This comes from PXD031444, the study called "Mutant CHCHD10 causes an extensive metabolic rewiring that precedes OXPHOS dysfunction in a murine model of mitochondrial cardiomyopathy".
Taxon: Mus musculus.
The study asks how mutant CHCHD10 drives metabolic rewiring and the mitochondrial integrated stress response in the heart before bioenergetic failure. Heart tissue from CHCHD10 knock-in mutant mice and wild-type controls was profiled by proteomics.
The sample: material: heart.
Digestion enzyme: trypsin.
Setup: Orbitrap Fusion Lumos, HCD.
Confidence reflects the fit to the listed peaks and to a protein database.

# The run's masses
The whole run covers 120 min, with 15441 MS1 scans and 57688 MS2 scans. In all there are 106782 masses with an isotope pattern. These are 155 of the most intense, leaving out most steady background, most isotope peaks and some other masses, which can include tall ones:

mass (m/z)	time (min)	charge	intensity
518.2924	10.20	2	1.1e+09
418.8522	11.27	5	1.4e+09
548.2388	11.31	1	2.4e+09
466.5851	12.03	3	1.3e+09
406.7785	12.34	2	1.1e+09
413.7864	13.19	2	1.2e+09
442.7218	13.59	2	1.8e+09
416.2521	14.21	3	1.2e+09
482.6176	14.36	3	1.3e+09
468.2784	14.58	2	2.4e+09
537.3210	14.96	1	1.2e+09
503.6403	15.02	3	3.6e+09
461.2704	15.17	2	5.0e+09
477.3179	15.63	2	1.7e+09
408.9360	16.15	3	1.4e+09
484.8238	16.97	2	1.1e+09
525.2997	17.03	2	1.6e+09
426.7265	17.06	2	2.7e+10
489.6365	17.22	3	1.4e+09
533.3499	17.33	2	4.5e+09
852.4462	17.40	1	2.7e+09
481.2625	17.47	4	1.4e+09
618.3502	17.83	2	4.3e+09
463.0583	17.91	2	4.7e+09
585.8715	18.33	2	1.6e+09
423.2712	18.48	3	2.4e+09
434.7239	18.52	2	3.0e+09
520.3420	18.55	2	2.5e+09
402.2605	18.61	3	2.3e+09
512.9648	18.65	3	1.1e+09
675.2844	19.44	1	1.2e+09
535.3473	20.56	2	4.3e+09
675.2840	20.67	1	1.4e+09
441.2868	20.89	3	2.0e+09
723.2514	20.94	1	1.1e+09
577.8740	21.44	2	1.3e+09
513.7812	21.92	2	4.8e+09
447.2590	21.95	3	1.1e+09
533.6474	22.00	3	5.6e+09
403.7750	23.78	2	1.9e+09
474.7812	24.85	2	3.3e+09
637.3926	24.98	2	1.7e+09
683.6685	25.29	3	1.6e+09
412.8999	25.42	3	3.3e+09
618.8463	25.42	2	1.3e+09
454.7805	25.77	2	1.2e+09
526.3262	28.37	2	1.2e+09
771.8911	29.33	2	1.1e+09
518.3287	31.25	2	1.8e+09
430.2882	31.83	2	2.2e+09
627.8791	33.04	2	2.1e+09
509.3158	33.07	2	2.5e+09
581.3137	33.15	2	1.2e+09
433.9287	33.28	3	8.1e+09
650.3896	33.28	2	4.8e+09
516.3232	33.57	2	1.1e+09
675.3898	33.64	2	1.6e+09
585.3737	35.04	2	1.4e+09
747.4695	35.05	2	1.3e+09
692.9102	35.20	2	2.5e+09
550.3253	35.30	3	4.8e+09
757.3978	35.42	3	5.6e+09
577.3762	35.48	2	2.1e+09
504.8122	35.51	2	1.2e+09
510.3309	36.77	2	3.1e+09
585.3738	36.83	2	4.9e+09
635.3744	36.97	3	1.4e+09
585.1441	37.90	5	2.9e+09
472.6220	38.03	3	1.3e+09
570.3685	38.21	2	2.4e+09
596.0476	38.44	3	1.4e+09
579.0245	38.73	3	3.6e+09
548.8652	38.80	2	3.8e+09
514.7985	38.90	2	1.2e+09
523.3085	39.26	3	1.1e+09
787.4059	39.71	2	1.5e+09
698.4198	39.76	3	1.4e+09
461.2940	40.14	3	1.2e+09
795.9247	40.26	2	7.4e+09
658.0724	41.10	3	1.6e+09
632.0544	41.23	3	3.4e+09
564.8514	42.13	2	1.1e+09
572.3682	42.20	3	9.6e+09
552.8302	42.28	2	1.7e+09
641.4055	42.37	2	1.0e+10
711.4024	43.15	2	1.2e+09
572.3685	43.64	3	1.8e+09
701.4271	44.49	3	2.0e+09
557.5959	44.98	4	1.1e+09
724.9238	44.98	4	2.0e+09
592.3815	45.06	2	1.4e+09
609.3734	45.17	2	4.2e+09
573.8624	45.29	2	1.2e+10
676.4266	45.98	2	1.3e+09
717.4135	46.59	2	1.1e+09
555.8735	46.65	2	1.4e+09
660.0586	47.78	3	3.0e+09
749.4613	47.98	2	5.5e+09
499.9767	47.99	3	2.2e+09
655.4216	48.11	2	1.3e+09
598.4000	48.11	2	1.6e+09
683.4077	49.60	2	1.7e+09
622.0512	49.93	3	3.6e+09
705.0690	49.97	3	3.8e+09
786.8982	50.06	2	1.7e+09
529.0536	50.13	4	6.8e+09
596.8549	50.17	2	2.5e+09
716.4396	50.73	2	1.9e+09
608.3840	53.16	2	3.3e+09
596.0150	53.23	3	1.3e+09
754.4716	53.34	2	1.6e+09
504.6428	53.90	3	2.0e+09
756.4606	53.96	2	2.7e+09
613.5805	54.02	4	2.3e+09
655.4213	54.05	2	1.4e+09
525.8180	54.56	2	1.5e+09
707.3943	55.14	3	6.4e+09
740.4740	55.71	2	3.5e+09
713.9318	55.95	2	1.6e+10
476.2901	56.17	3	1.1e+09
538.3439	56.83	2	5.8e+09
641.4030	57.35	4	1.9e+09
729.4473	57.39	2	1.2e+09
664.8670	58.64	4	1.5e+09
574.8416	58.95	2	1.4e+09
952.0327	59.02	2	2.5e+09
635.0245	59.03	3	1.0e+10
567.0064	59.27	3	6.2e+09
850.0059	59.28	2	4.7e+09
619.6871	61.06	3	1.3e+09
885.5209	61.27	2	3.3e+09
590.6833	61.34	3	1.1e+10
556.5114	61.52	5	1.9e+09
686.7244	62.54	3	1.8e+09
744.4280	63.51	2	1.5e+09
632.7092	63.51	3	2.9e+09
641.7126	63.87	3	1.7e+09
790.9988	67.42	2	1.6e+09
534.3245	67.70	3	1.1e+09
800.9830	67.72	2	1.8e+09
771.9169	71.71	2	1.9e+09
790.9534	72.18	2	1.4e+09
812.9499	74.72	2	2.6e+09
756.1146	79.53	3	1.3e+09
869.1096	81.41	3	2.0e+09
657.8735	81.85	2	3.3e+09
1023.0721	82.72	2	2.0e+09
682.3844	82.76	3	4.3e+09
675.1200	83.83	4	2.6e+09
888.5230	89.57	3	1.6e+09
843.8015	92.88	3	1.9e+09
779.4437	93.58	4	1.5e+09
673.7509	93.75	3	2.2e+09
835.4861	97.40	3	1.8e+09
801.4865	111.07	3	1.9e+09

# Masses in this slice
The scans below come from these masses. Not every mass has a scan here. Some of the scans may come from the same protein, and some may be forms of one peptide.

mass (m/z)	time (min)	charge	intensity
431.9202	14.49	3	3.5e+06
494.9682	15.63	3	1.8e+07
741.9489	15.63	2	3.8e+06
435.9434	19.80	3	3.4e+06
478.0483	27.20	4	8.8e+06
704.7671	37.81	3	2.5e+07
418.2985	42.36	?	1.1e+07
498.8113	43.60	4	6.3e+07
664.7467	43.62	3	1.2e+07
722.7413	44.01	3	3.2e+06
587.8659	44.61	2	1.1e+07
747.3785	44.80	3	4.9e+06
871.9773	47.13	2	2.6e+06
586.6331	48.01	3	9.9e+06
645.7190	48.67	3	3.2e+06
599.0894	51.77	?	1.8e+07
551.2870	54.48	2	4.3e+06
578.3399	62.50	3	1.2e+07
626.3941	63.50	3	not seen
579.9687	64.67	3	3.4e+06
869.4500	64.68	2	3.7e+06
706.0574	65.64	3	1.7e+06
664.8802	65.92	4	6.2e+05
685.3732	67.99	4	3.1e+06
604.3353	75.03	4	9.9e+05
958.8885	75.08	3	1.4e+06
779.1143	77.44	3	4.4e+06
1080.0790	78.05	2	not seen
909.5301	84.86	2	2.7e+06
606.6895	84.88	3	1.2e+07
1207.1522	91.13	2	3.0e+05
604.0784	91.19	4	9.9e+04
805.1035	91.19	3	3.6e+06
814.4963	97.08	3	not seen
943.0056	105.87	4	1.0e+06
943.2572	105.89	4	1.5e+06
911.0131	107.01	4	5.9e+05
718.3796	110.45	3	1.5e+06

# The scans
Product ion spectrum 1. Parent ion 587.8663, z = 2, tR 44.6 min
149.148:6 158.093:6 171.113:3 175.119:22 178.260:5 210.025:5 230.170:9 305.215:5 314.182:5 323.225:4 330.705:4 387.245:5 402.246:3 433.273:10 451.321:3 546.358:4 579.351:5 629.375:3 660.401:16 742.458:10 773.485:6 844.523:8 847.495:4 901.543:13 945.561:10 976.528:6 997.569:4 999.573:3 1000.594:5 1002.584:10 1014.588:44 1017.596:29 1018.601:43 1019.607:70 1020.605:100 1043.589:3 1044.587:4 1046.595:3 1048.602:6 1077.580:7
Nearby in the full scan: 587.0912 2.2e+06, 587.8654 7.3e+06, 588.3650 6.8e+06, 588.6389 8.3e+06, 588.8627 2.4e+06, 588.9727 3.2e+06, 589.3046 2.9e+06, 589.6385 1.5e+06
Ions assigned: 175.12 is y1 +R | 402.25 is y4 +AGV | 629.38 is y6 +NL | 742.46 is y7 +L | 433.27 is b1 +(tmtpro)-Q | 546.36 is b2 +L | 660.40 is b3 +N | 773.49 is b4 +L | 844.52 is b5 +A | 901.54 is b6 +G | 158.09 is y1-NH3 | 314.18 is y3-NH3 | 579.35 is prec-NH3++ | 305.22 is intact tag
Peptide candidates: {"(tmtpro)-QLNLAGVR": "very high"}
Protein: NLR family member X1 (Nlrx1, Q3TL44)

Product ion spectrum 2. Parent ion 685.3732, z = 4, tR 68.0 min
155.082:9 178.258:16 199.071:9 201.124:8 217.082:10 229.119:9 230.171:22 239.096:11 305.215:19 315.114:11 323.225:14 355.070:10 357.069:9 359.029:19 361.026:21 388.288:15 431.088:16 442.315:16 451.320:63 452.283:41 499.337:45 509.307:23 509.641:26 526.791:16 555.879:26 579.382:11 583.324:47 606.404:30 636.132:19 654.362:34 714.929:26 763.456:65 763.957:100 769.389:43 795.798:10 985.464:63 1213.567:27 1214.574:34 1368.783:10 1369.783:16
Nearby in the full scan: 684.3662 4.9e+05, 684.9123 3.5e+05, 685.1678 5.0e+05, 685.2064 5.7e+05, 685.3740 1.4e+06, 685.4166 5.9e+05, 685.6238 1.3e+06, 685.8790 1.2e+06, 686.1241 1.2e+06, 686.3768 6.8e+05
Ions assigned: 451.32 is y1 +K(tmtpro) | 442.32 is y2++ +K(tmtpro) | 499.34 is y3++ +N | 555.88 is y4++ +L | 606.40 is y5++ +T | 714.93 is y7++ +GC(cam) | 763.46 is y8++ +P | 509.31 is y8+++ | 452.28 is b1 +(tmtpro)-F | 583.32 is b2 +M | 654.36 is b3 +A | 769.39 is b4 +D | 985.46 is b6 +TD | 1213.57 is b8 +LD | 155.08 is int PG | 199.07 is int DT-H2O | 201.12 is int DL-CO | 217.08 is int DT | 229.12 is int DL | 315.11 is int PGC(cam) | 305.22 is intact tag | 509.64 is y8+++ 13C | 763.96 is y8++ 13C | 1214.57 is b8 13C
Peptide candidates: {"(tmtpro)-FMADTDLDPGC(cam)TLNK(tmtpro)K(tmtpro)": "very high"}
Protein: Threonine--tRNA ligase 1, cytoplasmic (Tars1, Q9D0R2)

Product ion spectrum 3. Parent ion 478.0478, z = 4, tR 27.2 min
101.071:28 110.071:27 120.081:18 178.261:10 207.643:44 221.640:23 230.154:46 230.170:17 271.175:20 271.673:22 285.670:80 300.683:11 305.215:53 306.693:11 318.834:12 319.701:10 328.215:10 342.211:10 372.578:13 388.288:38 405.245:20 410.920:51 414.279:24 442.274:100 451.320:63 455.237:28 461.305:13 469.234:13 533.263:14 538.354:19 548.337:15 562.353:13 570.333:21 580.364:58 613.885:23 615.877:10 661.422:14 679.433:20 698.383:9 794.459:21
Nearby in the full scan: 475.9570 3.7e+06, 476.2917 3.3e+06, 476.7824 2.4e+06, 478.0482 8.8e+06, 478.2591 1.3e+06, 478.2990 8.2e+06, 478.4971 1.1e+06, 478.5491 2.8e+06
Ions assigned: 451.32 is y1 +K(tmtpro) | 580.36 is y2 +E | 679.43 is y3 +V | 794.46 is y4 +D | 613.89 is y5++ +K(tmtpro) | 442.27 is b1 +(tmtpro)-H | 221.64 is b1++ | 570.33 is b2 +Q | 285.67 is b2++ | 342.21 is b3++ +L | 372.58 is b4+++ +K(tmtpro) | 615.88 is b5++ +D | 410.92 is b5+++ | 562.35 is y2-H2O | 661.42 is y3-H2O | 414.28 is a1 | 548.34 is int K(tmtpro)D | 101.07 is Q immonium | 110.07 is H immonium | 305.22 is intact tag
Peptide candidates: {"(tmtpro)-HQLK(tmtpro)DVEK(tmtpro)": "very high"}
Protein: Plasma protease C1 inhibitor (Serping1, P97290)

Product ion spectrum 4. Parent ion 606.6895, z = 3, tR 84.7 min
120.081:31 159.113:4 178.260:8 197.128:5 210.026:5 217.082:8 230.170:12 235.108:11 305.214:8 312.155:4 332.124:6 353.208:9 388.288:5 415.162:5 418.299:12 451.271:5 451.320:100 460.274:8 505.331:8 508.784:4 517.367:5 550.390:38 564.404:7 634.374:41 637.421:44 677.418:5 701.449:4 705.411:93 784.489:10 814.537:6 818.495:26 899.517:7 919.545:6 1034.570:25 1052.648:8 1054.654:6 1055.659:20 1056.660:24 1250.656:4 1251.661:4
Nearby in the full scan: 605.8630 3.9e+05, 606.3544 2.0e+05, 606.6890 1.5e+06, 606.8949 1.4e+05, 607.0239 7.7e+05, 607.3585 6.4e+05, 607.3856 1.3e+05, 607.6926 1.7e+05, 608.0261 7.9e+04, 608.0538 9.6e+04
Ions assigned: 451.32 is y1 +K(tmtpro) | 550.39 is y2 +V | 637.42 is y3 +S | 784.49 is y4 +F | 899.52 is y5 +D | 418.30 is b1 +(tmtpro)-L | 505.33 is b2 +S | 634.37 is b3 +E | 705.41 is b4 +A | 818.50 is b5 +L | 919.55 is b6 +T | 1034.57 is b7 +D | 1250.66 is b9-H2O | 677.42 is a4 | 217.08 is int SE | 235.11 is int FS | 120.08 is F immonium | 305.21 is intact tag | 1251.66 is b9-H2O 13C
Peptide candidates: {"(tmtpro)-LSEALTDFSVK(tmtpro)": "very high"}
Protein: Plasma protease C1 inhibitor (Serping1, P97290)

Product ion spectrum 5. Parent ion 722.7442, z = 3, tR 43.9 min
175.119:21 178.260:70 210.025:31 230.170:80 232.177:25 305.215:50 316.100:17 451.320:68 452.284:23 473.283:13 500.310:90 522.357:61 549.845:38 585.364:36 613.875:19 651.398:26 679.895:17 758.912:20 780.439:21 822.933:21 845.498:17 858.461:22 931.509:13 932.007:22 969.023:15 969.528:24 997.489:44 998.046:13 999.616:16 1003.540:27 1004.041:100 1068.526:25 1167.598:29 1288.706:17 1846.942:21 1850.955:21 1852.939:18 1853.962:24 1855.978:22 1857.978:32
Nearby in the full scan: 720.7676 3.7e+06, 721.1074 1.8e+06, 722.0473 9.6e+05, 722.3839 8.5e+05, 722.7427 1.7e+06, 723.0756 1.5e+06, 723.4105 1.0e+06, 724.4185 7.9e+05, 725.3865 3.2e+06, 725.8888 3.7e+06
Ions assigned: 451.32 is y1 +K(tmtpro) | 522.36 is y2 +A | 651.40 is y3 +E | 780.44 is y4 +E | 997.49 is y6 +GC(cam) | 1068.53 is y7 +A | 1167.60 is y8 +V | 452.28 is b1 +(tmtpro)-F | 999.62 is b3 +K(tmtpro)D | 500.31 is b3++ | 549.85 is b4++ +V | 585.36 is b5++ +A | 613.88 is b6++ +G | 822.93 is b9++ +C(cam)EE | 858.46 is b10++ +A | 305.22 is intact tag
Peptide candidates: {"(tmtpro)-FK(tmtpro)DVAGC(cam)EEAK(tmtpro)": "very high"}
Protein: Mitochondrial inner membrane m-AAA protease component AFG3L2 (Afg3l2, Q8JZQ2)

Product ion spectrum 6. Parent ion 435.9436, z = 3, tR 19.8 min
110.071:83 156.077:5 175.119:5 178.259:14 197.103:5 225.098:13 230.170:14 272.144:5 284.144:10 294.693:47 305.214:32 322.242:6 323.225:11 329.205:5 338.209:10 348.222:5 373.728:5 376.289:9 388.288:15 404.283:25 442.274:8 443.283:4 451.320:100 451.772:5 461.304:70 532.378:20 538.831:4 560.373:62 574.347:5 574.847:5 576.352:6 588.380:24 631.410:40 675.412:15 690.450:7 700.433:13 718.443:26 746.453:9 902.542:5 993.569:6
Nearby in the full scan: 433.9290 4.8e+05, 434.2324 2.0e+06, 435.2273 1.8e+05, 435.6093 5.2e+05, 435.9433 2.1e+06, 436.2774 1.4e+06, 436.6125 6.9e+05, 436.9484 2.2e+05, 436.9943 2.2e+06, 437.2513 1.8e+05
Ions assigned: 451.32 is y1 +K(tmtpro) | 588.38 is y2 +H | 294.69 is y2++ | 675.41 is y3 +S | 338.21 is y3++ | 746.45 is y4 +A | 373.73 is y4++ | 902.54 is y6 +GV | 451.77 is y6++ | 404.28 is b1 +(tmtpro)-V | 461.30 is b2 +G | 560.37 is b3 +V | 631.41 is b4 +A | 718.44 is b5 +S | 329.21 is y3-H2O++ | 700.43 is b5-H2O | 376.29 is a1 | 532.38 is a3 | 690.45 is a5 | 197.10 is int SH-CO | 225.10 is int SH | 110.07 is H immonium | 305.21 is intact tag
Peptide candidates: {"(tmtpro)-VGVASHK(tmtpro)": "very high"}
Protein: Protein S100-A8 (S100a8, P27005)

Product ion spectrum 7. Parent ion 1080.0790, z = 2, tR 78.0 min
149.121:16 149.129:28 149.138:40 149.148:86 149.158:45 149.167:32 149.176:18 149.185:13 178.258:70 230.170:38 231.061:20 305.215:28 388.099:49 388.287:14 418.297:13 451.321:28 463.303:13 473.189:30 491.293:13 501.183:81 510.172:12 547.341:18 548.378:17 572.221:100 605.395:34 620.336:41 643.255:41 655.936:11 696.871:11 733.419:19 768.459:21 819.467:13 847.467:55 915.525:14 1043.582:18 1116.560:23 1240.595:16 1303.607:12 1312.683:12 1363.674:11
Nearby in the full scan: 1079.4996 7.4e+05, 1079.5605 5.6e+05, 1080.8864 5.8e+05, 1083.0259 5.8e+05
Ions assigned: 451.32 is y1 +K(tmtpro) | 548.38 is y2 +P | 605.40 is y3 +G | 768.46 is y4 +Y | 915.53 is y5 +F | 1043.58 is y7 +GA | 1312.68 is y10 +PGD | 491.29 is b1 +(tmtpro)-W | 620.34 is b2 +E | 733.42 is b3 +L | 847.47 is b4 +N | 1116.56 is b7 +PGD | 463.30 is a1 | 819.47 is a4 | 305.22 is intact tag
Peptide candidates: {"(tmtpro)-WELNPGDGAFYGPK(tmtpro)": "very high"}
Protein: Threonine--tRNA ligase 1, cytoplasmic (Tars1, Q9D0R2)

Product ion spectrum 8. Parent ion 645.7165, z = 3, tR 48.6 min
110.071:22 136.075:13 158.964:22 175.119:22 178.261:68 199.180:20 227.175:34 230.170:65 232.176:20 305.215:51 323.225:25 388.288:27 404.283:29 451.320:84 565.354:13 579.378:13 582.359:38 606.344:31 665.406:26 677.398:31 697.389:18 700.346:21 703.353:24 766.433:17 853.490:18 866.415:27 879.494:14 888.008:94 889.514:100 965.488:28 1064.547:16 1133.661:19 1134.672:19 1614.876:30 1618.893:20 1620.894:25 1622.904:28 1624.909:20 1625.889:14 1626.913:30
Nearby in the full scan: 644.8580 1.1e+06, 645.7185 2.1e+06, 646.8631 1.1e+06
Ions assigned: 451.32 is y1 +K(tmtpro) | 582.36 is y2 +M | 697.39 is y3 +D | 565.35 is y4++ +K(tmtpro) | 665.41 is y6++ +SI | 766.43 is y8++ +SD | 404.28 is b1 +(tmtpro)-V | 606.34 is b3 +SD | 677.40 is b7++ | 305.22 is intact tag
Peptide candidates: {"(tmtpro)-VSDSIK(tmtpro)DMK(tmtpro)": "very high"}
Protein: Cordon-bleu protein-like 1 (Cobll1, Q3UMF0)

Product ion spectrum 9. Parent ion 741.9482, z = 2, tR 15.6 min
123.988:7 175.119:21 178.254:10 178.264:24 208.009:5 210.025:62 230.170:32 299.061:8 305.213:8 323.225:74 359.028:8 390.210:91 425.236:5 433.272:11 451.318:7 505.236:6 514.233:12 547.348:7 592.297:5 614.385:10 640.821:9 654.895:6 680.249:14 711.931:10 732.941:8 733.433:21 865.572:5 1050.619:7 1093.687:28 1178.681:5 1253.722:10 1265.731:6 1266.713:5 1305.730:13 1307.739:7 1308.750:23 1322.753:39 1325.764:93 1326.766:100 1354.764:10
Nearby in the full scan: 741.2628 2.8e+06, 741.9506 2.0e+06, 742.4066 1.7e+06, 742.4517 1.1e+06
Ions assigned: 175.12 is y1 +R | 390.21 is y3 +SQ | 505.24 is y4 +D | 1050.62 is y6 +K(tmtpro)L | 433.27 is b1 +(tmtpro)-Q | 865.57 is b2 +K(tmtpro) | 1093.69 is b4 +LD | 547.35 is b4++ | 654.90 is b6++ +SQ | 732.94 is prec-H2O++ | 733.43 is prec-NH3++ | 305.21 is intact tag
Peptide candidates: {"(tmtpro)-QK(tmtpro)LDSQR": "high"}
Protein: Eukaryotic translation initiation factor 3 subunit D (Eif3d, O70194)

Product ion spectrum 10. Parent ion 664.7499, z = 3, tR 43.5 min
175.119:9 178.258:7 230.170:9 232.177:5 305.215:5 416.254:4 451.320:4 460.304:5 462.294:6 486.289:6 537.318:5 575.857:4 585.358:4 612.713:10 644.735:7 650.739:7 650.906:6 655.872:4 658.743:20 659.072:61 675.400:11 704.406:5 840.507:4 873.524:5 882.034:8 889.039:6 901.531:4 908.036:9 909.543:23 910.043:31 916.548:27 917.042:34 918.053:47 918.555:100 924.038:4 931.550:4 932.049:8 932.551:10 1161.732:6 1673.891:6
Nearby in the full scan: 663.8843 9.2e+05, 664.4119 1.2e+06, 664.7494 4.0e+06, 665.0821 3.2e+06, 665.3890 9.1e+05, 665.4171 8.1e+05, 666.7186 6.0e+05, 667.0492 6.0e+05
Ions assigned: 175.12 is y1 +R | 460.30 is y5++ | 1161.73 is y7 +LE | 675.40 is b4 | 416.25 is b5++ +R | 537.32 is b7++ +LE | 650.91 is y8-NH3++ | 658.74 is prec-H2O+++ | 659.07 is prec-NH3+++ | 305.22 is intact tag
Peptide candidates: {"(tmtpro)-GVVDRLEVVNK(tmtpro)R": "high"}
Protein: Mitochondrial inner membrane m-AAA protease component AFG3L2 (Afg3l2, Q8JZQ2)

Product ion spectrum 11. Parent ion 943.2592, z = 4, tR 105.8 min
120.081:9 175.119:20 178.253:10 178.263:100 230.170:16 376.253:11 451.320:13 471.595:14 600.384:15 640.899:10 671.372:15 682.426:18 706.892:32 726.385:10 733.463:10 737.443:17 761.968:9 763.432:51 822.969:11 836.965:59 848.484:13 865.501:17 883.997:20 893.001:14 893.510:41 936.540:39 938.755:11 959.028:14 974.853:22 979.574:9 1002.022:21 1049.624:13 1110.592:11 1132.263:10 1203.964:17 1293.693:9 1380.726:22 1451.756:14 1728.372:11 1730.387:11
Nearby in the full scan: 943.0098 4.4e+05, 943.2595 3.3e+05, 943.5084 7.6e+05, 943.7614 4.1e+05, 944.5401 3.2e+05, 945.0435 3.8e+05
Ions assigned: 175.12 is y1 +R | 600.38 is y5 | 737.44 is y6 +H | 865.50 is y7 +Q | 936.54 is y8 +A | 1049.62 is y9 +I | 1293.69 is y11 +DE | 1380.73 is y12 +S | 1451.76 is y13 +A | 726.39 is y13++ | 671.37 is b6++ | 706.89 is b7++ +A | 763.43 is b8++ +I | 836.97 is b9++ +F | 893.51 is b10++ +I | 959.03 is b11++ +M | 938.76 is prec-NH3++++ | 120.08 is F immonium
Peptide candidates: {"(tmtpro)-TIDC(cam)K(tmtpro)DAIFIMTSNVASDEIAQHALQLR isolated at M+1": "high", "(tmtpro)-TIDC(cam)K(tmtpro)DAIFIMTSN(deam)VASDEIAQHALQLR": "very low"}
A deamidated peptide is hard to tell from a heavier isotope of the unmodified one.
Protein: Mitochondrial disaggregase (Clpb, Q60649)

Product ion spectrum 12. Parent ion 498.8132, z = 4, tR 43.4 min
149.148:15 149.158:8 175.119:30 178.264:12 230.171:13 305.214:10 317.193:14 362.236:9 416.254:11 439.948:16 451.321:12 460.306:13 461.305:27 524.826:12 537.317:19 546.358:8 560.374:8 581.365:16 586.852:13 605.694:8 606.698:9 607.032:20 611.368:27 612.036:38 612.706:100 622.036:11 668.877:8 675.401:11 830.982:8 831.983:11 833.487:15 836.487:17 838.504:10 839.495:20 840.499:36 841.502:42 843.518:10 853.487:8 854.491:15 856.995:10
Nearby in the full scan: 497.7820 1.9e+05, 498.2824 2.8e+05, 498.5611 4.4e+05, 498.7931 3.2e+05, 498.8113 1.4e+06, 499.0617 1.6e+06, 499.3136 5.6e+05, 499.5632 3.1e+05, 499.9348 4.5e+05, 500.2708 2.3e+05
Same neutral mass as scan 10, at another charge and at about the same time. Recurring here: that scan's b4, b5++, b7++, y1 and y5++.
Ions assigned: 175.12 is y1 +R | 460.31 is y5++ | 524.83 is y6++ +E | 581.37 is y7++ +L | 439.95 is y8+++ +R | 362.24 is b1 +(tmtpro)-G | 461.31 is b2 +V | 560.37 is b3 +V | 675.40 is b4 +D | 416.25 is b5++ +R | 537.32 is b7++ +LE | 586.85 is b8++ +V | 305.21 is intact tag
Peptide candidates: {"(tmtpro)-GVVDRLEVVNK(tmtpro)R": "very high"}
Protein: Mitochondrial inner membrane m-AAA protease component AFG3L2 (Afg3l2, Q8JZQ2)

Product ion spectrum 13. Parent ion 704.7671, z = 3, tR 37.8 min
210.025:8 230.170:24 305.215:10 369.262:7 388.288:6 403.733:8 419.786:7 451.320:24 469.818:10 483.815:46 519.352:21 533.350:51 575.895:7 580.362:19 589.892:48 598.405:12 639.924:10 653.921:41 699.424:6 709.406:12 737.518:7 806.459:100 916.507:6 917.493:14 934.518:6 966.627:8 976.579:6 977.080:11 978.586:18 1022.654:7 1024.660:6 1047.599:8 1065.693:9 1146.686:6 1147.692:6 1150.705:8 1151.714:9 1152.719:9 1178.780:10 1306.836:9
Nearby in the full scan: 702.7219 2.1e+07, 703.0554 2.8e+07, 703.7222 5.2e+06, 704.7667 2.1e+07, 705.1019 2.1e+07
Ions assigned: 451.32 is y1 +K(tmtpro) | 580.36 is y2 +E | 709.41 is y3 +E | 806.46 is y4 +P | 403.73 is y4++ | 934.52 is y5 +Q | 1047.60 is y6 +L | 737.52 is b1 +(tmtpro)-K(tmtpro) | 369.26 is b1++ | 419.79 is b2++ +T | 966.63 is b3 +Q | 483.82 is b3++ | 1065.69 is b4 +V | 533.35 is b4++ | 1178.78 is b5 +L | 589.89 is b5++ | 1306.84 is b6 +Q | 653.92 is b6++ | 916.51 is y5-H2O | 917.49 is y5-NH3 | 305.22 is intact tag
Peptide candidates: {"(tmtpro)-K(tmtpro)TQVLQPEEK(tmtpro)": "very high"}
Protein: Mitochondrial inner membrane m-AAA protease component AFG3L2 (Afg3l2, Q8JZQ2)

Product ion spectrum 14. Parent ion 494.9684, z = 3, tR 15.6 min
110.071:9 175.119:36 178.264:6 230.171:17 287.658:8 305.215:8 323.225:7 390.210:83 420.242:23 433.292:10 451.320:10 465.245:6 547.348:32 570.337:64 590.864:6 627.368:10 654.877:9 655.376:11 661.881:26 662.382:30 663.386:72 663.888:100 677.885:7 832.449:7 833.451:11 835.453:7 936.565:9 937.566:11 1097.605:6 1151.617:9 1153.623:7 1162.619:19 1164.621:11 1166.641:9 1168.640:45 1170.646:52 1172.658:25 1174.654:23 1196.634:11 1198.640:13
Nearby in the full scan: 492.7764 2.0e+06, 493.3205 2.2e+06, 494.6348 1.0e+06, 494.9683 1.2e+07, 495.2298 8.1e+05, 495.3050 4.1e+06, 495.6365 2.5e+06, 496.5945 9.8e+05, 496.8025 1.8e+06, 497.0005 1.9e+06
Same neutral mass as scan 9, in a different charge state and at about the same time. Shared peaks include scan 9's b4++, y1 and y3.
Ions assigned: 175.12 is y1 +R | 390.21 is y3 +SQ | 433.29 is b2++ +(tmtpro)-QK(tmtpro) | 547.35 is b4++ +LD | 590.86 is b5++ +S | 305.22 is intact tag
Peptide candidates: {"(tmtpro)-QK(tmtpro)LDSQR": "high"}
Protein: Eukaryotic translation initiation factor 3 subunit D (Eif3d, O70194)

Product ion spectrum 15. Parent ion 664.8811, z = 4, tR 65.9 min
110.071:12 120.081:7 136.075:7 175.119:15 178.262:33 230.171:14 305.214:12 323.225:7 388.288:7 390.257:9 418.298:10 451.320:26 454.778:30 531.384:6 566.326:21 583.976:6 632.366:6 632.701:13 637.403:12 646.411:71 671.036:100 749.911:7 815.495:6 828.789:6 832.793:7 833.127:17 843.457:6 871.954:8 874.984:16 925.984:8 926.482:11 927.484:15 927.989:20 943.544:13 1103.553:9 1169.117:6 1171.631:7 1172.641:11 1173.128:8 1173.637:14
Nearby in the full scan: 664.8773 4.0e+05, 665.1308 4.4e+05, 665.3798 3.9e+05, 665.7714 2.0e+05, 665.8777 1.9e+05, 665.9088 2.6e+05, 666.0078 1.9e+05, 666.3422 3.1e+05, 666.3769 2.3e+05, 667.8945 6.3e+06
Ions assigned: 175.12 is y1 +R | 390.26 is y4++ +ATK(tmtpro) | 454.78 is y5++ +E | 749.91 is y10++ | 671.04 is y14+++ | 418.30 is b1 +(tmtpro)-L | 531.38 is b2 +I | 646.41 is b3 +D | 874.98 is b12++ | 136.08 is Y immonium | 305.21 is intact tag
Peptide candidates: {"(tmtpro)-LIDLRNEYLQADEATK(tmtpro)R": "high"}
Protein: E3 ubiquitin-protein ligase RNF14 (Rnf14, Q9JI90)

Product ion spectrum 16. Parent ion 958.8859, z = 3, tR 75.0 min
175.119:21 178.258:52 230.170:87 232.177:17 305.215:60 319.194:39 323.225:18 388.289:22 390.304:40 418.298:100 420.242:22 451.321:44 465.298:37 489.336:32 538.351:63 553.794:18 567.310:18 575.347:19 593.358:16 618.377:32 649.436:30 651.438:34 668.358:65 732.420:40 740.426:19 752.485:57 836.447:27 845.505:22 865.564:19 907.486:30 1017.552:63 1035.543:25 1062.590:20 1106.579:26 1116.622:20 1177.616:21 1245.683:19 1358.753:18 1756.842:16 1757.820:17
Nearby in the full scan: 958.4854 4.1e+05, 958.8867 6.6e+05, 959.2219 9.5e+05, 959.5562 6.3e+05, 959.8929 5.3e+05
Ions assigned: 451.32 is y1 +K(tmtpro) | 538.35 is y2 +S | 651.44 is y3 +I | 752.49 is y4 +T | 865.56 is y5 +I | 649.44 is y6++ +K(tmtpro) | 418.30 is b1 +(tmtpro)-I | 489.34 is b2 +A | 618.38 is b3 +E | 732.42 is b4 +N | 845.51 is b5 +L | 1017.55 is b7 +GD | 1116.62 is b8 +V | 390.30 is a1 | 305.22 is intact tag
Peptide candidates: {"(tmtpro)-IAENLGDVQMSDK(tmtpro)ITISK(tmtpro)": "very high"}
Protein: Mitochondrial disaggregase (Clpb, Q60649)

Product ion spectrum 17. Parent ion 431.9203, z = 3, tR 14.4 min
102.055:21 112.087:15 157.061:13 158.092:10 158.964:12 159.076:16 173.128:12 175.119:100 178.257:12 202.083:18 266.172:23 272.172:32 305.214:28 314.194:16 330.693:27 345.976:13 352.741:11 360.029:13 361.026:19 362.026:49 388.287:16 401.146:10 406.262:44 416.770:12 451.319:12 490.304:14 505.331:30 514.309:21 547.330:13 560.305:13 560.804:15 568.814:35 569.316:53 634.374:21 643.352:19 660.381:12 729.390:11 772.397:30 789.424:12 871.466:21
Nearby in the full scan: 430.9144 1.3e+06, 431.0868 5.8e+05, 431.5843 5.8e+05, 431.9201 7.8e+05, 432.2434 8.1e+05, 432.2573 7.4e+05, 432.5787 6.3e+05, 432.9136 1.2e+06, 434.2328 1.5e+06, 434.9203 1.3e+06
Ions assigned: 175.12 is y1 +R | 266.17 is y4++ +TVR | 660.38 is y5 +E | 330.69 is y5++ | 789.42 is y6 +E | 406.26 is b1 +(tmtpro)-T | 505.33 is b2 +V | 634.37 is b3 +E | 158.09 is y1-NH3 | 314.19 is y2-NH3 | 514.31 is y4-NH3 | 643.35 is y5-NH3 | 772.40 is y6-NH3 | 871.47 is y7-NH3 | 102.06 is E immonium | 112.09 is R-NH3 immonium | 305.21 is intact tag
Peptide candidates: {"(tmtpro)-TVEETVRR": "very high"}
Protein: Threonine--tRNA ligase 1, cytoplasmic (Tars1, Q9D0R2)

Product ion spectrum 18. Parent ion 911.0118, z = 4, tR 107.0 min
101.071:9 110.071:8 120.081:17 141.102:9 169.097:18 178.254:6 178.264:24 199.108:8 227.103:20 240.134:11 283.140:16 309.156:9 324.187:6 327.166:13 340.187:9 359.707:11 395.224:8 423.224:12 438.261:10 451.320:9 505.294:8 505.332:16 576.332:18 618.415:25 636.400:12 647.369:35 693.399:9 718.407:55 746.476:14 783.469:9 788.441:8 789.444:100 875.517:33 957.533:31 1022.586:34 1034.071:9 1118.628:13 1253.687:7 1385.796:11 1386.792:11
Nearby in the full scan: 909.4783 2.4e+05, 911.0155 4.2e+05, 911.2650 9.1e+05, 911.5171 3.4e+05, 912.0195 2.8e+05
Ions assigned: 451.32 is y1 +K(tmtpro) | 636.40 is y3 +GQ | 783.47 is y4 +F | 1118.63 is y7 +PTH | 1385.80 is y10 +PVA | 693.40 is y10++ | 505.33 is b2 +(tmtpro)-SI | 618.42 is b3 +I | 746.48 is b4 +Q | 875.52 is b5 +E | 1022.59 is b6 +F | 1253.69 is b20-NH3++ | 340.19 is int PEI | 101.07 is Q immonium | 110.07 is H immonium | 120.08 is F immonium | 1386.79 is y10 13C
Peptide candidates: {"(tmtpro)-SIIQEFPEITILTTEVHPVAPTHFGQK(tmtpro)": "high"}
Protein: Uracil phosphoribosyltransferase homolog (Uprt, B1AVZ0)

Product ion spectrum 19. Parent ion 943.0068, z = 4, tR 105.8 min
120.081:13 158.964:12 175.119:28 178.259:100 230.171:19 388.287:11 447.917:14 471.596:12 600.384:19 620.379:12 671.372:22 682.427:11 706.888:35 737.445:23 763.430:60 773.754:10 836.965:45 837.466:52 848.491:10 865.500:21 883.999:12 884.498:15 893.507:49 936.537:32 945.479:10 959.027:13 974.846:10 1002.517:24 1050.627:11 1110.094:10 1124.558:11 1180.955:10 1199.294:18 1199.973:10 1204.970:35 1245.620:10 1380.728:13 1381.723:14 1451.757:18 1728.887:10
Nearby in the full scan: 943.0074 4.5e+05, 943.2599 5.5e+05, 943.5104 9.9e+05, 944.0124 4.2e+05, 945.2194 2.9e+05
Ions assigned: 175.12 is y1 +R | 600.38 is y5 | 737.45 is y6 +H | 865.50 is y7 +Q | 936.54 is y8 +A | 1380.73 is y12 | 1451.76 is y13 +A | 671.37 is b6++ | 706.89 is b7++ +A | 763.43 is b8++ +I | 836.97 is b9++ +F | 893.51 is b10++ +I | 959.03 is b11++ +M | 1110.09 is b14++ +TSN | 884.50 is b10-H2O++ | 120.08 is F immonium | 837.47 is b9++ 13C | 1381.72 is y12 13C
Peptide candidates: {"(tmtpro)-TIDC(cam)K(tmtpro)DAIFIMTSNVASDEIAQHALQLR": "very high"}
Protein: Mitochondrial disaggregase (Clpb, Q60649)

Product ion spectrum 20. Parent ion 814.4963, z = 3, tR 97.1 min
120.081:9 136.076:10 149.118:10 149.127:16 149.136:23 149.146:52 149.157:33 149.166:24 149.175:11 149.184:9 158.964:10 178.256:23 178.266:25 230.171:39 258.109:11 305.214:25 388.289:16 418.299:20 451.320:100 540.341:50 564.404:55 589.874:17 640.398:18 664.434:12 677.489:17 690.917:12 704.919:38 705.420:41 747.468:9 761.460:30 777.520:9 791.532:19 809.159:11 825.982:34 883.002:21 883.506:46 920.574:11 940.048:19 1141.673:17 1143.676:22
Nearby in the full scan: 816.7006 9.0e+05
Ions assigned: 451.32 is y1 +K(tmtpro) | 564.40 is y2 +I | 677.49 is y3 +L | 791.53 is y4 +N | 920.57 is y5 +E | 418.30 is b1 +(tmtpro)-I | 540.34 is b4++ +K(tmtpro)ND | 589.87 is b5++ +V | 640.40 is b6++ +T | 704.92 is b7++ +E | 761.46 is b8++ +L | 825.98 is b9++ +E | 883.00 is b10++ +N | 305.21 is intact tag | 705.42 is b7++ 13C
Peptide candidates: {"(tmtpro)-IK(tmtpro)NDVTELENLIK(tmtpro)": "very high"}
Protein: Swi5-dependent recombination DNA repair protein 1 homolog (Sfr1, Q8BP27)

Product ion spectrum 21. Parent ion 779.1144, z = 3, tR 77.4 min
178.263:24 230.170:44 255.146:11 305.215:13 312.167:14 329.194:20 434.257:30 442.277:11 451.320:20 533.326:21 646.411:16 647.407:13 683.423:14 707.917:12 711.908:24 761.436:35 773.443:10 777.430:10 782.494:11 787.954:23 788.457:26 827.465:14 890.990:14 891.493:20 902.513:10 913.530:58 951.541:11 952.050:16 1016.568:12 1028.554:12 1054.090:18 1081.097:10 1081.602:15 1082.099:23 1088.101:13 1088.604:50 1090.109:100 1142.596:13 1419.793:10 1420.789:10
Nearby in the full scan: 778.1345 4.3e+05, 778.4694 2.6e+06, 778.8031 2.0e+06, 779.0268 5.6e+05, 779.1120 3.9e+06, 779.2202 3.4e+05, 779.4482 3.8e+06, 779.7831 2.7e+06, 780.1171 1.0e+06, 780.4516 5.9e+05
Ions assigned: 329.19 is y3 +GPR | 442.28 is y4 +L | 683.42 is y6 +QL | 782.49 is y7 +V | 913.53 is y8 +M | 1028.55 is y9 +D | 1142.60 is y10 +N | 787.95 is y11++ +K(tmtpro) | 951.54 is y14++ +VLD | 434.26 is b1 +(tmtpro)-E | 533.33 is b2 +V | 646.41 is b3 +L | 761.44 is b4 +D | 711.91 is b7++ +K(tmtpro)ND | 777.43 is b8++ +M | 890.99 is b10++ +VQ | 255.15 is y2-NH3 | 312.17 is y3-NH3 | 773.44 is prec-NH3+++ | 305.22 is intact tag | 788.46 is y11++ 13C | 891.49 is b10++ 13C | 952.05 is y14++ 13C
Peptide candidates: {"(tmtpro)-EVLDK(tmtpro)NDMVQLLGPR": "very high"}
Protein: Mitochondrial inner membrane m-AAA protease component AFG3L2 (Afg3l2, Q8JZQ2)

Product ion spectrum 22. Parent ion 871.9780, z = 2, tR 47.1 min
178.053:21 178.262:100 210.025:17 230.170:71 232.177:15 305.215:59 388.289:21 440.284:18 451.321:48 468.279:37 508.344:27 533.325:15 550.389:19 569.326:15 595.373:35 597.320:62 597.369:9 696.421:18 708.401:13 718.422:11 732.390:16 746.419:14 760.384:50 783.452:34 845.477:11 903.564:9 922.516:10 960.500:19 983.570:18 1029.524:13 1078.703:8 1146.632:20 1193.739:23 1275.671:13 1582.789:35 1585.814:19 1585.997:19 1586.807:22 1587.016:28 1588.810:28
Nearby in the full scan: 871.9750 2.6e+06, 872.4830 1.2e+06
Ions assigned: 451.32 is y1 +K(tmtpro) | 508.34 is y2 +G | 595.37 is y3 +S | 696.42 is y4 +T | 783.45 is y5 +S | 983.57 is y7 +LS | 1146.63 is y8 +Y | 1275.67 is y9 +E | 468.28 is b1 +(tmtpro)-Y | 597.32 is b2 +E | 760.38 is b3 +Y | 960.50 is b5 +LS | 1029.52 is b6-H2O | 440.28 is a1 | 569.33 is a2 | 732.39 is a3 | 305.22 is intact tag
Peptide candidates: {"(tmtpro)-YEYLSSTSGK(tmtpro)": "very high"}
Protein: Cadherin-5 (Cdh5, P55284)

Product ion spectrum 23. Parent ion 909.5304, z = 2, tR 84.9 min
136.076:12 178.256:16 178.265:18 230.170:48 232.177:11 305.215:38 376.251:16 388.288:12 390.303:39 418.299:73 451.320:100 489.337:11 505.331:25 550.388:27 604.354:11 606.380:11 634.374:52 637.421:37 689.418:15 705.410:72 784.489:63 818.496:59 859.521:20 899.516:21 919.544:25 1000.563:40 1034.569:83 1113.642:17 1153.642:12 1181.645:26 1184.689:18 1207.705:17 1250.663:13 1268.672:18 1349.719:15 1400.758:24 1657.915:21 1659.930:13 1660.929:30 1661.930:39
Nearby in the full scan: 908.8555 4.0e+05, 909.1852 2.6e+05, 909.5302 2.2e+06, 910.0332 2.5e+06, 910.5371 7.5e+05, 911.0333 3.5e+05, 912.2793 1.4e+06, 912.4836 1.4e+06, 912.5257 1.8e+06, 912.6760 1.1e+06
The same neutral mass as scan 4, at another charge and at about the same time. The peaks in common include that scan's b5, b6, b7, y1, y2, y3, y4 and y5.
Ions assigned: 451.32 is y1 +K(tmtpro) | 550.39 is y2 +V | 637.42 is y3 +S | 784.49 is y4 +F | 899.52 is y5 +D | 1000.56 is y6 +T | 1113.64 is y7 +L | 1184.69 is y8 +A | 1400.76 is y10 +SE | 418.30 is b1 +(tmtpro)-L | 505.33 is b2 +S | 634.37 is b3 +E | 705.41 is b4 +A | 818.50 is b5 +L | 919.54 is b6 +T | 1034.57 is b7 +D | 1181.65 is b8 +F | 1268.67 is b9 +S | 1250.66 is b9-H2O | 1349.72 is b10-H2O | 390.30 is a1 | 606.38 is a3 | 1153.64 is a8 | 305.22 is intact tag
Peptide candidates: {"(tmtpro)-LSEALTDFSVK(tmtpro)": "very high"}
Protein: Plasma protease C1 inhibitor (Serping1, P97290)

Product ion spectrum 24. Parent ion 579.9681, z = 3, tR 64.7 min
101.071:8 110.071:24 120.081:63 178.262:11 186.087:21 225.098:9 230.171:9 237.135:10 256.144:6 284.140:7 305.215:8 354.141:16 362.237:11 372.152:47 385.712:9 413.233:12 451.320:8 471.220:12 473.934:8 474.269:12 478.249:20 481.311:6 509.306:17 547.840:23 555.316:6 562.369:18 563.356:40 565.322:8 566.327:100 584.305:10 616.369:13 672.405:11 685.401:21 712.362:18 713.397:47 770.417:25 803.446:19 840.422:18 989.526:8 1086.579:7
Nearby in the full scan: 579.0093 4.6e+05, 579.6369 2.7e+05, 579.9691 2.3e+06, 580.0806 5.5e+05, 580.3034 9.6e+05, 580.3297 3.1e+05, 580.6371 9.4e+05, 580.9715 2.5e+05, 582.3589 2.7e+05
Ions assigned: 372.15 is y3 +HSE | 471.22 is y4 +V | 584.31 is y5 +L | 712.36 is y7 +GA | 840.42 is y9 +GA | 362.24 is b1 +(tmtpro)-G | 509.31 is b2 +F | 566.33 is b3 +G | 713.40 is b4 +F | 770.42 is b5 +G | 354.14 is y3-H2O | 481.31 is a2 | 685.40 is a4 | 186.09 is int GQ | 225.10 is int HS | 237.14 is int VH | 101.07 is Q immonium | 110.07 is H immonium | 120.08 is F immonium | 305.22 is intact tag
Peptide candidates: {"(tmtpro)-GFGFGQGAGALVHSE": "very high"}
Protein: Cysteine and glycine-rich protein 1 (Csrp1, P97315)

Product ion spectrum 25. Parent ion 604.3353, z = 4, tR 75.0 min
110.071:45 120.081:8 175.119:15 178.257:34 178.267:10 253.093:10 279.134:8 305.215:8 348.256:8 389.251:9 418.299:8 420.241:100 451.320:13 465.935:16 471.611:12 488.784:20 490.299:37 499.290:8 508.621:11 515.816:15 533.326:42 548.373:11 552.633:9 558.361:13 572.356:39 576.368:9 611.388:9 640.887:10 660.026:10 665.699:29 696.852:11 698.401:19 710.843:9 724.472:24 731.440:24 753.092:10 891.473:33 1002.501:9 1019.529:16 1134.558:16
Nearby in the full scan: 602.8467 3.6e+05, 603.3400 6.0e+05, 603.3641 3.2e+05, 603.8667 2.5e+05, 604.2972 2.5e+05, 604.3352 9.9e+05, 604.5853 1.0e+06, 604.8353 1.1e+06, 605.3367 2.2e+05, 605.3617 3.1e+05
Ions assigned: 175.12 is y1 +R | 389.25 is y3 +TL | 490.30 is y4 +T | 731.44 is y6 +QI | 891.47 is y7 +C(cam) | 1019.53 is y8 +Q | 1134.56 is y9 +D | 665.70 is y16+++ | 420.24 is b1 +(tmtpro)-D | 533.33 is b2 +L | 515.82 is b6++ | 572.36 is b7++ +L | 640.89 is b8++ +H | 698.40 is b9++ +D | 465.94 is b9+++ | 508.62 is b10+++ +Q | 1002.50 is y8-NH3 | 253.09 is int HD | 110.07 is H immonium | 305.22 is intact tag
Peptide candidates: {"(tmtpro)-DLRDLLLHDQC(cam)QITTLR": "very high"}
Protein: NLR family member X1 (Nlrx1, Q3TL44)

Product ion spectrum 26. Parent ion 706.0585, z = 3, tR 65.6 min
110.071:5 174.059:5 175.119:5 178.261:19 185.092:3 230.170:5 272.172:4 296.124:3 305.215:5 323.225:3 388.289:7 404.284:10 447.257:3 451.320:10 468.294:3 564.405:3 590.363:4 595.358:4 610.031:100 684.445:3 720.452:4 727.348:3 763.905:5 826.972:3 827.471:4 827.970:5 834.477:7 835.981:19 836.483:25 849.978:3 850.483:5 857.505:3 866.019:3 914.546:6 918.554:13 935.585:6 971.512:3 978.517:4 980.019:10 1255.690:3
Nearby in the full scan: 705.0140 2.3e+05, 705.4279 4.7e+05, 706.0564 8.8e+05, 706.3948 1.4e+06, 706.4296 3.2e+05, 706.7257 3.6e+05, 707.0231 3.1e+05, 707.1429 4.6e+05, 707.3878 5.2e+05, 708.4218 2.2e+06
Ions assigned: 175.12 is y1 +R | 272.17 is y2 +P | 935.59 is y8 | 468.29 is y8++ | 684.45 is y9++ +K(tmtpro) | 866.02 is y12++ +SEF | 914.55 is y13++ +P | 610.03 is y13+++ | 174.06 is b1 +(ac)-M | 720.45 is y6-NH3 | 918.55 is y8-NH3 | 857.51 is y12-NH3++ | 305.22 is intact tag
Peptide candidates: {"(ac)-MDPSEFK(tmtpro)PTPLRVPR": "very high"}
Protein: DNA repair protein SWI5 homolog (Swi5, A0A0A0MQ99)

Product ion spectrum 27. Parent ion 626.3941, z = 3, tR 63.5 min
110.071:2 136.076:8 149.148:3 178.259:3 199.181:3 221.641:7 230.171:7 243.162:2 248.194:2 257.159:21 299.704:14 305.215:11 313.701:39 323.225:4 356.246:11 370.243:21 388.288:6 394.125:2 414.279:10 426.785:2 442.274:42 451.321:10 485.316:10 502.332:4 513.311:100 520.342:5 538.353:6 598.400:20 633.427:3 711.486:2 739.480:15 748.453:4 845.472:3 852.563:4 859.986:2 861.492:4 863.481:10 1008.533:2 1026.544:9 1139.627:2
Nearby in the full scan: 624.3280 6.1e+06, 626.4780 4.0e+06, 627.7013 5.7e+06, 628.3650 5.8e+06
Ions assigned: nothing assigned
Peptide candidates: none found

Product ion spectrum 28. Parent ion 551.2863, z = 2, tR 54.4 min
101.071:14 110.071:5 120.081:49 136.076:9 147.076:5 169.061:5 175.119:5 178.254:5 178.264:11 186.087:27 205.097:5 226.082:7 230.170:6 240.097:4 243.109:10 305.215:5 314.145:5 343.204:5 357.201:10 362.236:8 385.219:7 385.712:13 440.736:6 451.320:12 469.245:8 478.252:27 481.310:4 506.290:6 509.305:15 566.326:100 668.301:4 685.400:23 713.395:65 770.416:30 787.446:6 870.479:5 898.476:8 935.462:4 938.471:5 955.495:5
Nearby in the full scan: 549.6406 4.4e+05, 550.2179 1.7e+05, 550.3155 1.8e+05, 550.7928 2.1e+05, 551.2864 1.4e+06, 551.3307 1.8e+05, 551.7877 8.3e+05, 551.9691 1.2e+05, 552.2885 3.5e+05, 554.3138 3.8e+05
Compared with scan 24, the neutral mass is about 636.32 Da lighter. The peaks in common include scan 24's b1, b2, b3, b4 and b5.
Ions assigned: 147.08 is y2 +AG | 362.24 is b1 +(tmtpro)-G | 509.31 is b2 +F | 566.33 is b3 +G | 713.40 is b4 +F | 770.42 is b5 +G | 898.48 is b6 +Q | 955.50 is b7 +G | 186.09 is y3-H2O | 314.15 is y4-H2O | 938.47 is b7-NH3 | 481.31 is a2 | 685.40 is a4 | 870.48 is a6 | 205.10 is int FG | 243.11 is int GQG | 101.07 is Q immonium | 120.08 is F immonium | 305.22 is intact tag
Peptide candidates: {"(tmtpro)-GFGFGQGAG": "very high"}
Protein: Cysteine and glycine-rich protein 1 (Csrp1, P97315)

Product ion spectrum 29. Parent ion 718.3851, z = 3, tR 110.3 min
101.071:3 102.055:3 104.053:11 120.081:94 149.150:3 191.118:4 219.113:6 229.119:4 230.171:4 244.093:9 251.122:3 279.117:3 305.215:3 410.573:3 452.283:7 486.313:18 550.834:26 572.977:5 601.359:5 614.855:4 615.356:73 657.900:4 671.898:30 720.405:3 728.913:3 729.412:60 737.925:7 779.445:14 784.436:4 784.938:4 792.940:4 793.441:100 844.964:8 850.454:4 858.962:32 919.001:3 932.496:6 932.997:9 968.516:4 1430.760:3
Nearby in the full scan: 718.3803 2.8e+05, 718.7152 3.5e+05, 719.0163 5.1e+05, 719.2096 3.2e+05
Ions assigned: nothing assigned
Peptide candidates: no peptide assigned

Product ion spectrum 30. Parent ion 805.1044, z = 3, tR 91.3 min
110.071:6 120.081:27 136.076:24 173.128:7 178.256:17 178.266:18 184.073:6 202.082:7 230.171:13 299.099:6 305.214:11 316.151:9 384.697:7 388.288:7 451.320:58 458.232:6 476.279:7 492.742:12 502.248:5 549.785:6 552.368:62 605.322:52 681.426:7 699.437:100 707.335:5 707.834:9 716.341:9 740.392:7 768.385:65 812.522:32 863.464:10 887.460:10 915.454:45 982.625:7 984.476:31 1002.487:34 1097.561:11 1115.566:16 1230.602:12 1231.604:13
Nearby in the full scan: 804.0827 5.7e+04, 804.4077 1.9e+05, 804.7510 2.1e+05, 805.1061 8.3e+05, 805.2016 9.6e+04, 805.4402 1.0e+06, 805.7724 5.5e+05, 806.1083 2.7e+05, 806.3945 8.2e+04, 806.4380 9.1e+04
Ions assigned: 451.32 is y1 +K(tmtpro) | 552.37 is y2 +T | 699.44 is y3 +F | 812.52 is y4 +I | 982.63 is y6 +GL | 476.28 is b2 +(tmtpro)-GN | 605.32 is b3 +E | 768.39 is b4 +Y | 915.45 is b5 +F | 1002.49 is b6 +S | 1115.57 is b7 +I | 1230.60 is b8 +D | 681.43 is y3-H2O | 984.48 is b6-H2O | 1097.56 is b7-H2O | 740.39 is a4 | 887.46 is a5 | 184.07 is int NS-H2O | 202.08 is int NS | 316.15 is int SID | 120.08 is F immonium | 136.08 is Y immonium | 305.21 is intact tag | 1231.60 is b8 13C
Peptide candidates: {"(tmtpro)-GNEYFSIDNSGLIFTK(tmtpro)": "very high"}
Protein: Cadherin-5 (Cdh5, P55284)

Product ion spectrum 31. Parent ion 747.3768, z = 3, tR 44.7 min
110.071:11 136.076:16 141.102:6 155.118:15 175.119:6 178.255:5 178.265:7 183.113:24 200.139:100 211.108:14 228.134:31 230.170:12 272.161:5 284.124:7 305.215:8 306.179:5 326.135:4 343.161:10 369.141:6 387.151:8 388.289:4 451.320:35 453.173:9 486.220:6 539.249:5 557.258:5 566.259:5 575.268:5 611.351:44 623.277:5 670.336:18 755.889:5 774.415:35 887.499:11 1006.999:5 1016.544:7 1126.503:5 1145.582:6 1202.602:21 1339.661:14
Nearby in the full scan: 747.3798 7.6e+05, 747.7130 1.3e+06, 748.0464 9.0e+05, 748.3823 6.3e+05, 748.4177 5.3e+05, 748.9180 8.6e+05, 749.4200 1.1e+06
Ions assigned: 451.32 is y1 +K(tmtpro) | 611.35 is y2 +C(cam) | 306.18 is y2++ | 774.42 is y3 +Y | 887.50 is y4 +I | 1016.54 is y5 +E | 1145.58 is y6 +E | 1202.60 is y7 +G | 1339.66 is y8 +H | 670.34 is y8++ | 1007.00 is y15++ | 228.13 is b2 +NL | 343.16 is b3 +D | 211.11 is b2-NH3 | 326.14 is b3-NH3 | 200.14 is a2 | 272.16 is int TVA | 453.17 is int HGEE | 110.07 is H immonium | 136.08 is Y immonium | 305.22 is intact tag
Peptide candidates: {"NLDSTTVAVHGEEIYC(cam)K(tmtpro)": "very high"}
Protein: Cysteine and glycine-rich protein 1 (Csrp1, P97315)

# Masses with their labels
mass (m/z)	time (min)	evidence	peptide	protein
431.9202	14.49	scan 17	(tmtpro)-TVEETVRR	Tars1
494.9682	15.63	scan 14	(tmtpro)-QK(tmtpro)LDSQR	Eif3d
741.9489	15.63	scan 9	(tmtpro)-QK(tmtpro)LDSQR	Eif3d
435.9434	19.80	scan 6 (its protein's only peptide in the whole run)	(tmtpro)-VGVASHK(tmtpro)	S100a8 (rests on one peptide)
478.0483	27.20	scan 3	(tmtpro)-HQLK(tmtpro)DVEK(tmtpro)	Serping1
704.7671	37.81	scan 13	(tmtpro)-K(tmtpro)TQVLQPEEK(tmtpro)	Afg3l2
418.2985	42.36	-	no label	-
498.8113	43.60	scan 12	(tmtpro)-GVVDRLEVVNK(tmtpro)R	Afg3l2
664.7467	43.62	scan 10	(tmtpro)-GVVDRLEVVNK(tmtpro)R	Afg3l2
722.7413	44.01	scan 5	(tmtpro)-FK(tmtpro)DVAGC(cam)EEAK(tmtpro)	Afg3l2
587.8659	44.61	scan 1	(tmtpro)-QLNLAGVR	Nlrx1
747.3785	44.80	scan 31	NLDSTTVAVHGEEIYC(cam)K(tmtpro)	Csrp1
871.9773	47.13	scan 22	(tmtpro)-YEYLSSTSGK(tmtpro)	Cdh5
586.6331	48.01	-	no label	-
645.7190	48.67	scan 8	(tmtpro)-VSDSIK(tmtpro)DMK(tmtpro)	Cobll1
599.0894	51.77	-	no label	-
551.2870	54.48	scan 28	(tmtpro)-GFGFGQGAG	Csrp1
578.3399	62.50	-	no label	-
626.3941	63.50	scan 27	no label	-
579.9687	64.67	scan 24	(tmtpro)-GFGFGQGAGALVHSE	Csrp1
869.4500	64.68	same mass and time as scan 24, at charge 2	(tmtpro)-GFGFGQGAGALVHSE	Csrp1
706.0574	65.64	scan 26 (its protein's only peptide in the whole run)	(ac)-MDPSEFK(tmtpro)PTPLRVPR	Swi5 (rests on one peptide)
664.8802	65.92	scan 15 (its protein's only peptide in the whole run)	(tmtpro)-LIDLRNEYLQADEATK(tmtpro)R	Rnf14 (rests on one peptide)
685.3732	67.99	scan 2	(tmtpro)-FMADTDLDPGC(cam)TLNK(tmtpro)K(tmtpro)	Tars1
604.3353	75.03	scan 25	(tmtpro)-DLRDLLLHDQC(cam)QITTLR	Nlrx1
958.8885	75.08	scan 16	(tmtpro)-IAENLGDVQMSDK(tmtpro)ITISK(tmtpro)	Clpb
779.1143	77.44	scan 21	(tmtpro)-EVLDK(tmtpro)NDMVQLLGPR	Afg3l2
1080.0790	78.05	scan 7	(tmtpro)-WELNPGDGAFYGPK(tmtpro)	Tars1
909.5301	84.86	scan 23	(tmtpro)-LSEALTDFSVK(tmtpro)	Serping1
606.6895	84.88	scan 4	(tmtpro)-LSEALTDFSVK(tmtpro)	Serping1
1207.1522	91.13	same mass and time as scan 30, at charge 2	(tmtpro)-GNEYFSIDNSGLIFTK(tmtpro)	Cdh5
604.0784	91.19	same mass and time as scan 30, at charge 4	(tmtpro)-GNEYFSIDNSGLIFTK(tmtpro)	Cdh5
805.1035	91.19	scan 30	(tmtpro)-GNEYFSIDNSGLIFTK(tmtpro)	Cdh5
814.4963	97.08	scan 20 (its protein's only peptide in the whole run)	(tmtpro)-IK(tmtpro)NDVTELENLIK(tmtpro)	Sfr1 (rests on one peptide)
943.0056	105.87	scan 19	(tmtpro)-TIDC(cam)K(tmtpro)DAIFIMTSNVASDEIAQHALQLR	Clpb
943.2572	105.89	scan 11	(tmtpro)-TIDC(cam)K(tmtpro)DAIFIMTSNVASDEIAQHALQLR isolated at M+1	Clpb
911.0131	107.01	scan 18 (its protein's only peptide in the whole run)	(tmtpro)-SIIQEFPEITILTTEVHPVAPTHFGQK(tmtpro)	Uprt (rests on one peptide)
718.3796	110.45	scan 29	no label	-

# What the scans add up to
- Scans 1 and 25: 2 peptides of NLR family member X1 (Nlrx1, Q3TL44). These scans cover residues 700-707 and 769-785 of its 975 residues.
- Scans 2, 7 and 17: 3 peptides of Threonine--tRNA ligase 1, cytoplasmic (Tars1, Q9D0R2). These scans cover residues 529-542, 645-660 and 699-706 of its 722 residues.
- Scans 3, 4 and 23: 2 peptides of Plasma protease C1 inhibitor (Serping1, P97290). These scans cover residues 147-157 and 369-376 of its 504 residues.
- Scans 5, 10, 12, 13 and 21: 4 peptides of Mitochondrial inner membrane m-AAA protease component AFG3L2 (Afg3l2, Q8JZQ2). These scans cover residues 182-193, 306-316, 558-567 and 733-747 of its 802 residues.
- Scans 11, 16 and 19: 2 peptides of Mitochondrial disaggregase (Clpb, Q60649). These scans cover residues 453-480 and 491-508 of its 677 residues.
- Scans 22 and 30: 2 peptides of Cadherin-5 (Cdh5, P55284). These scans cover residues 194-209 and 344-353 of its 784 residues.
- Scans 24, 28 and 31: 3 peptides of Cysteine and glycine-rich protein 1 (Csrp1, P97315). These scans cover residues 43-59 and 179-193 of its 193 residues.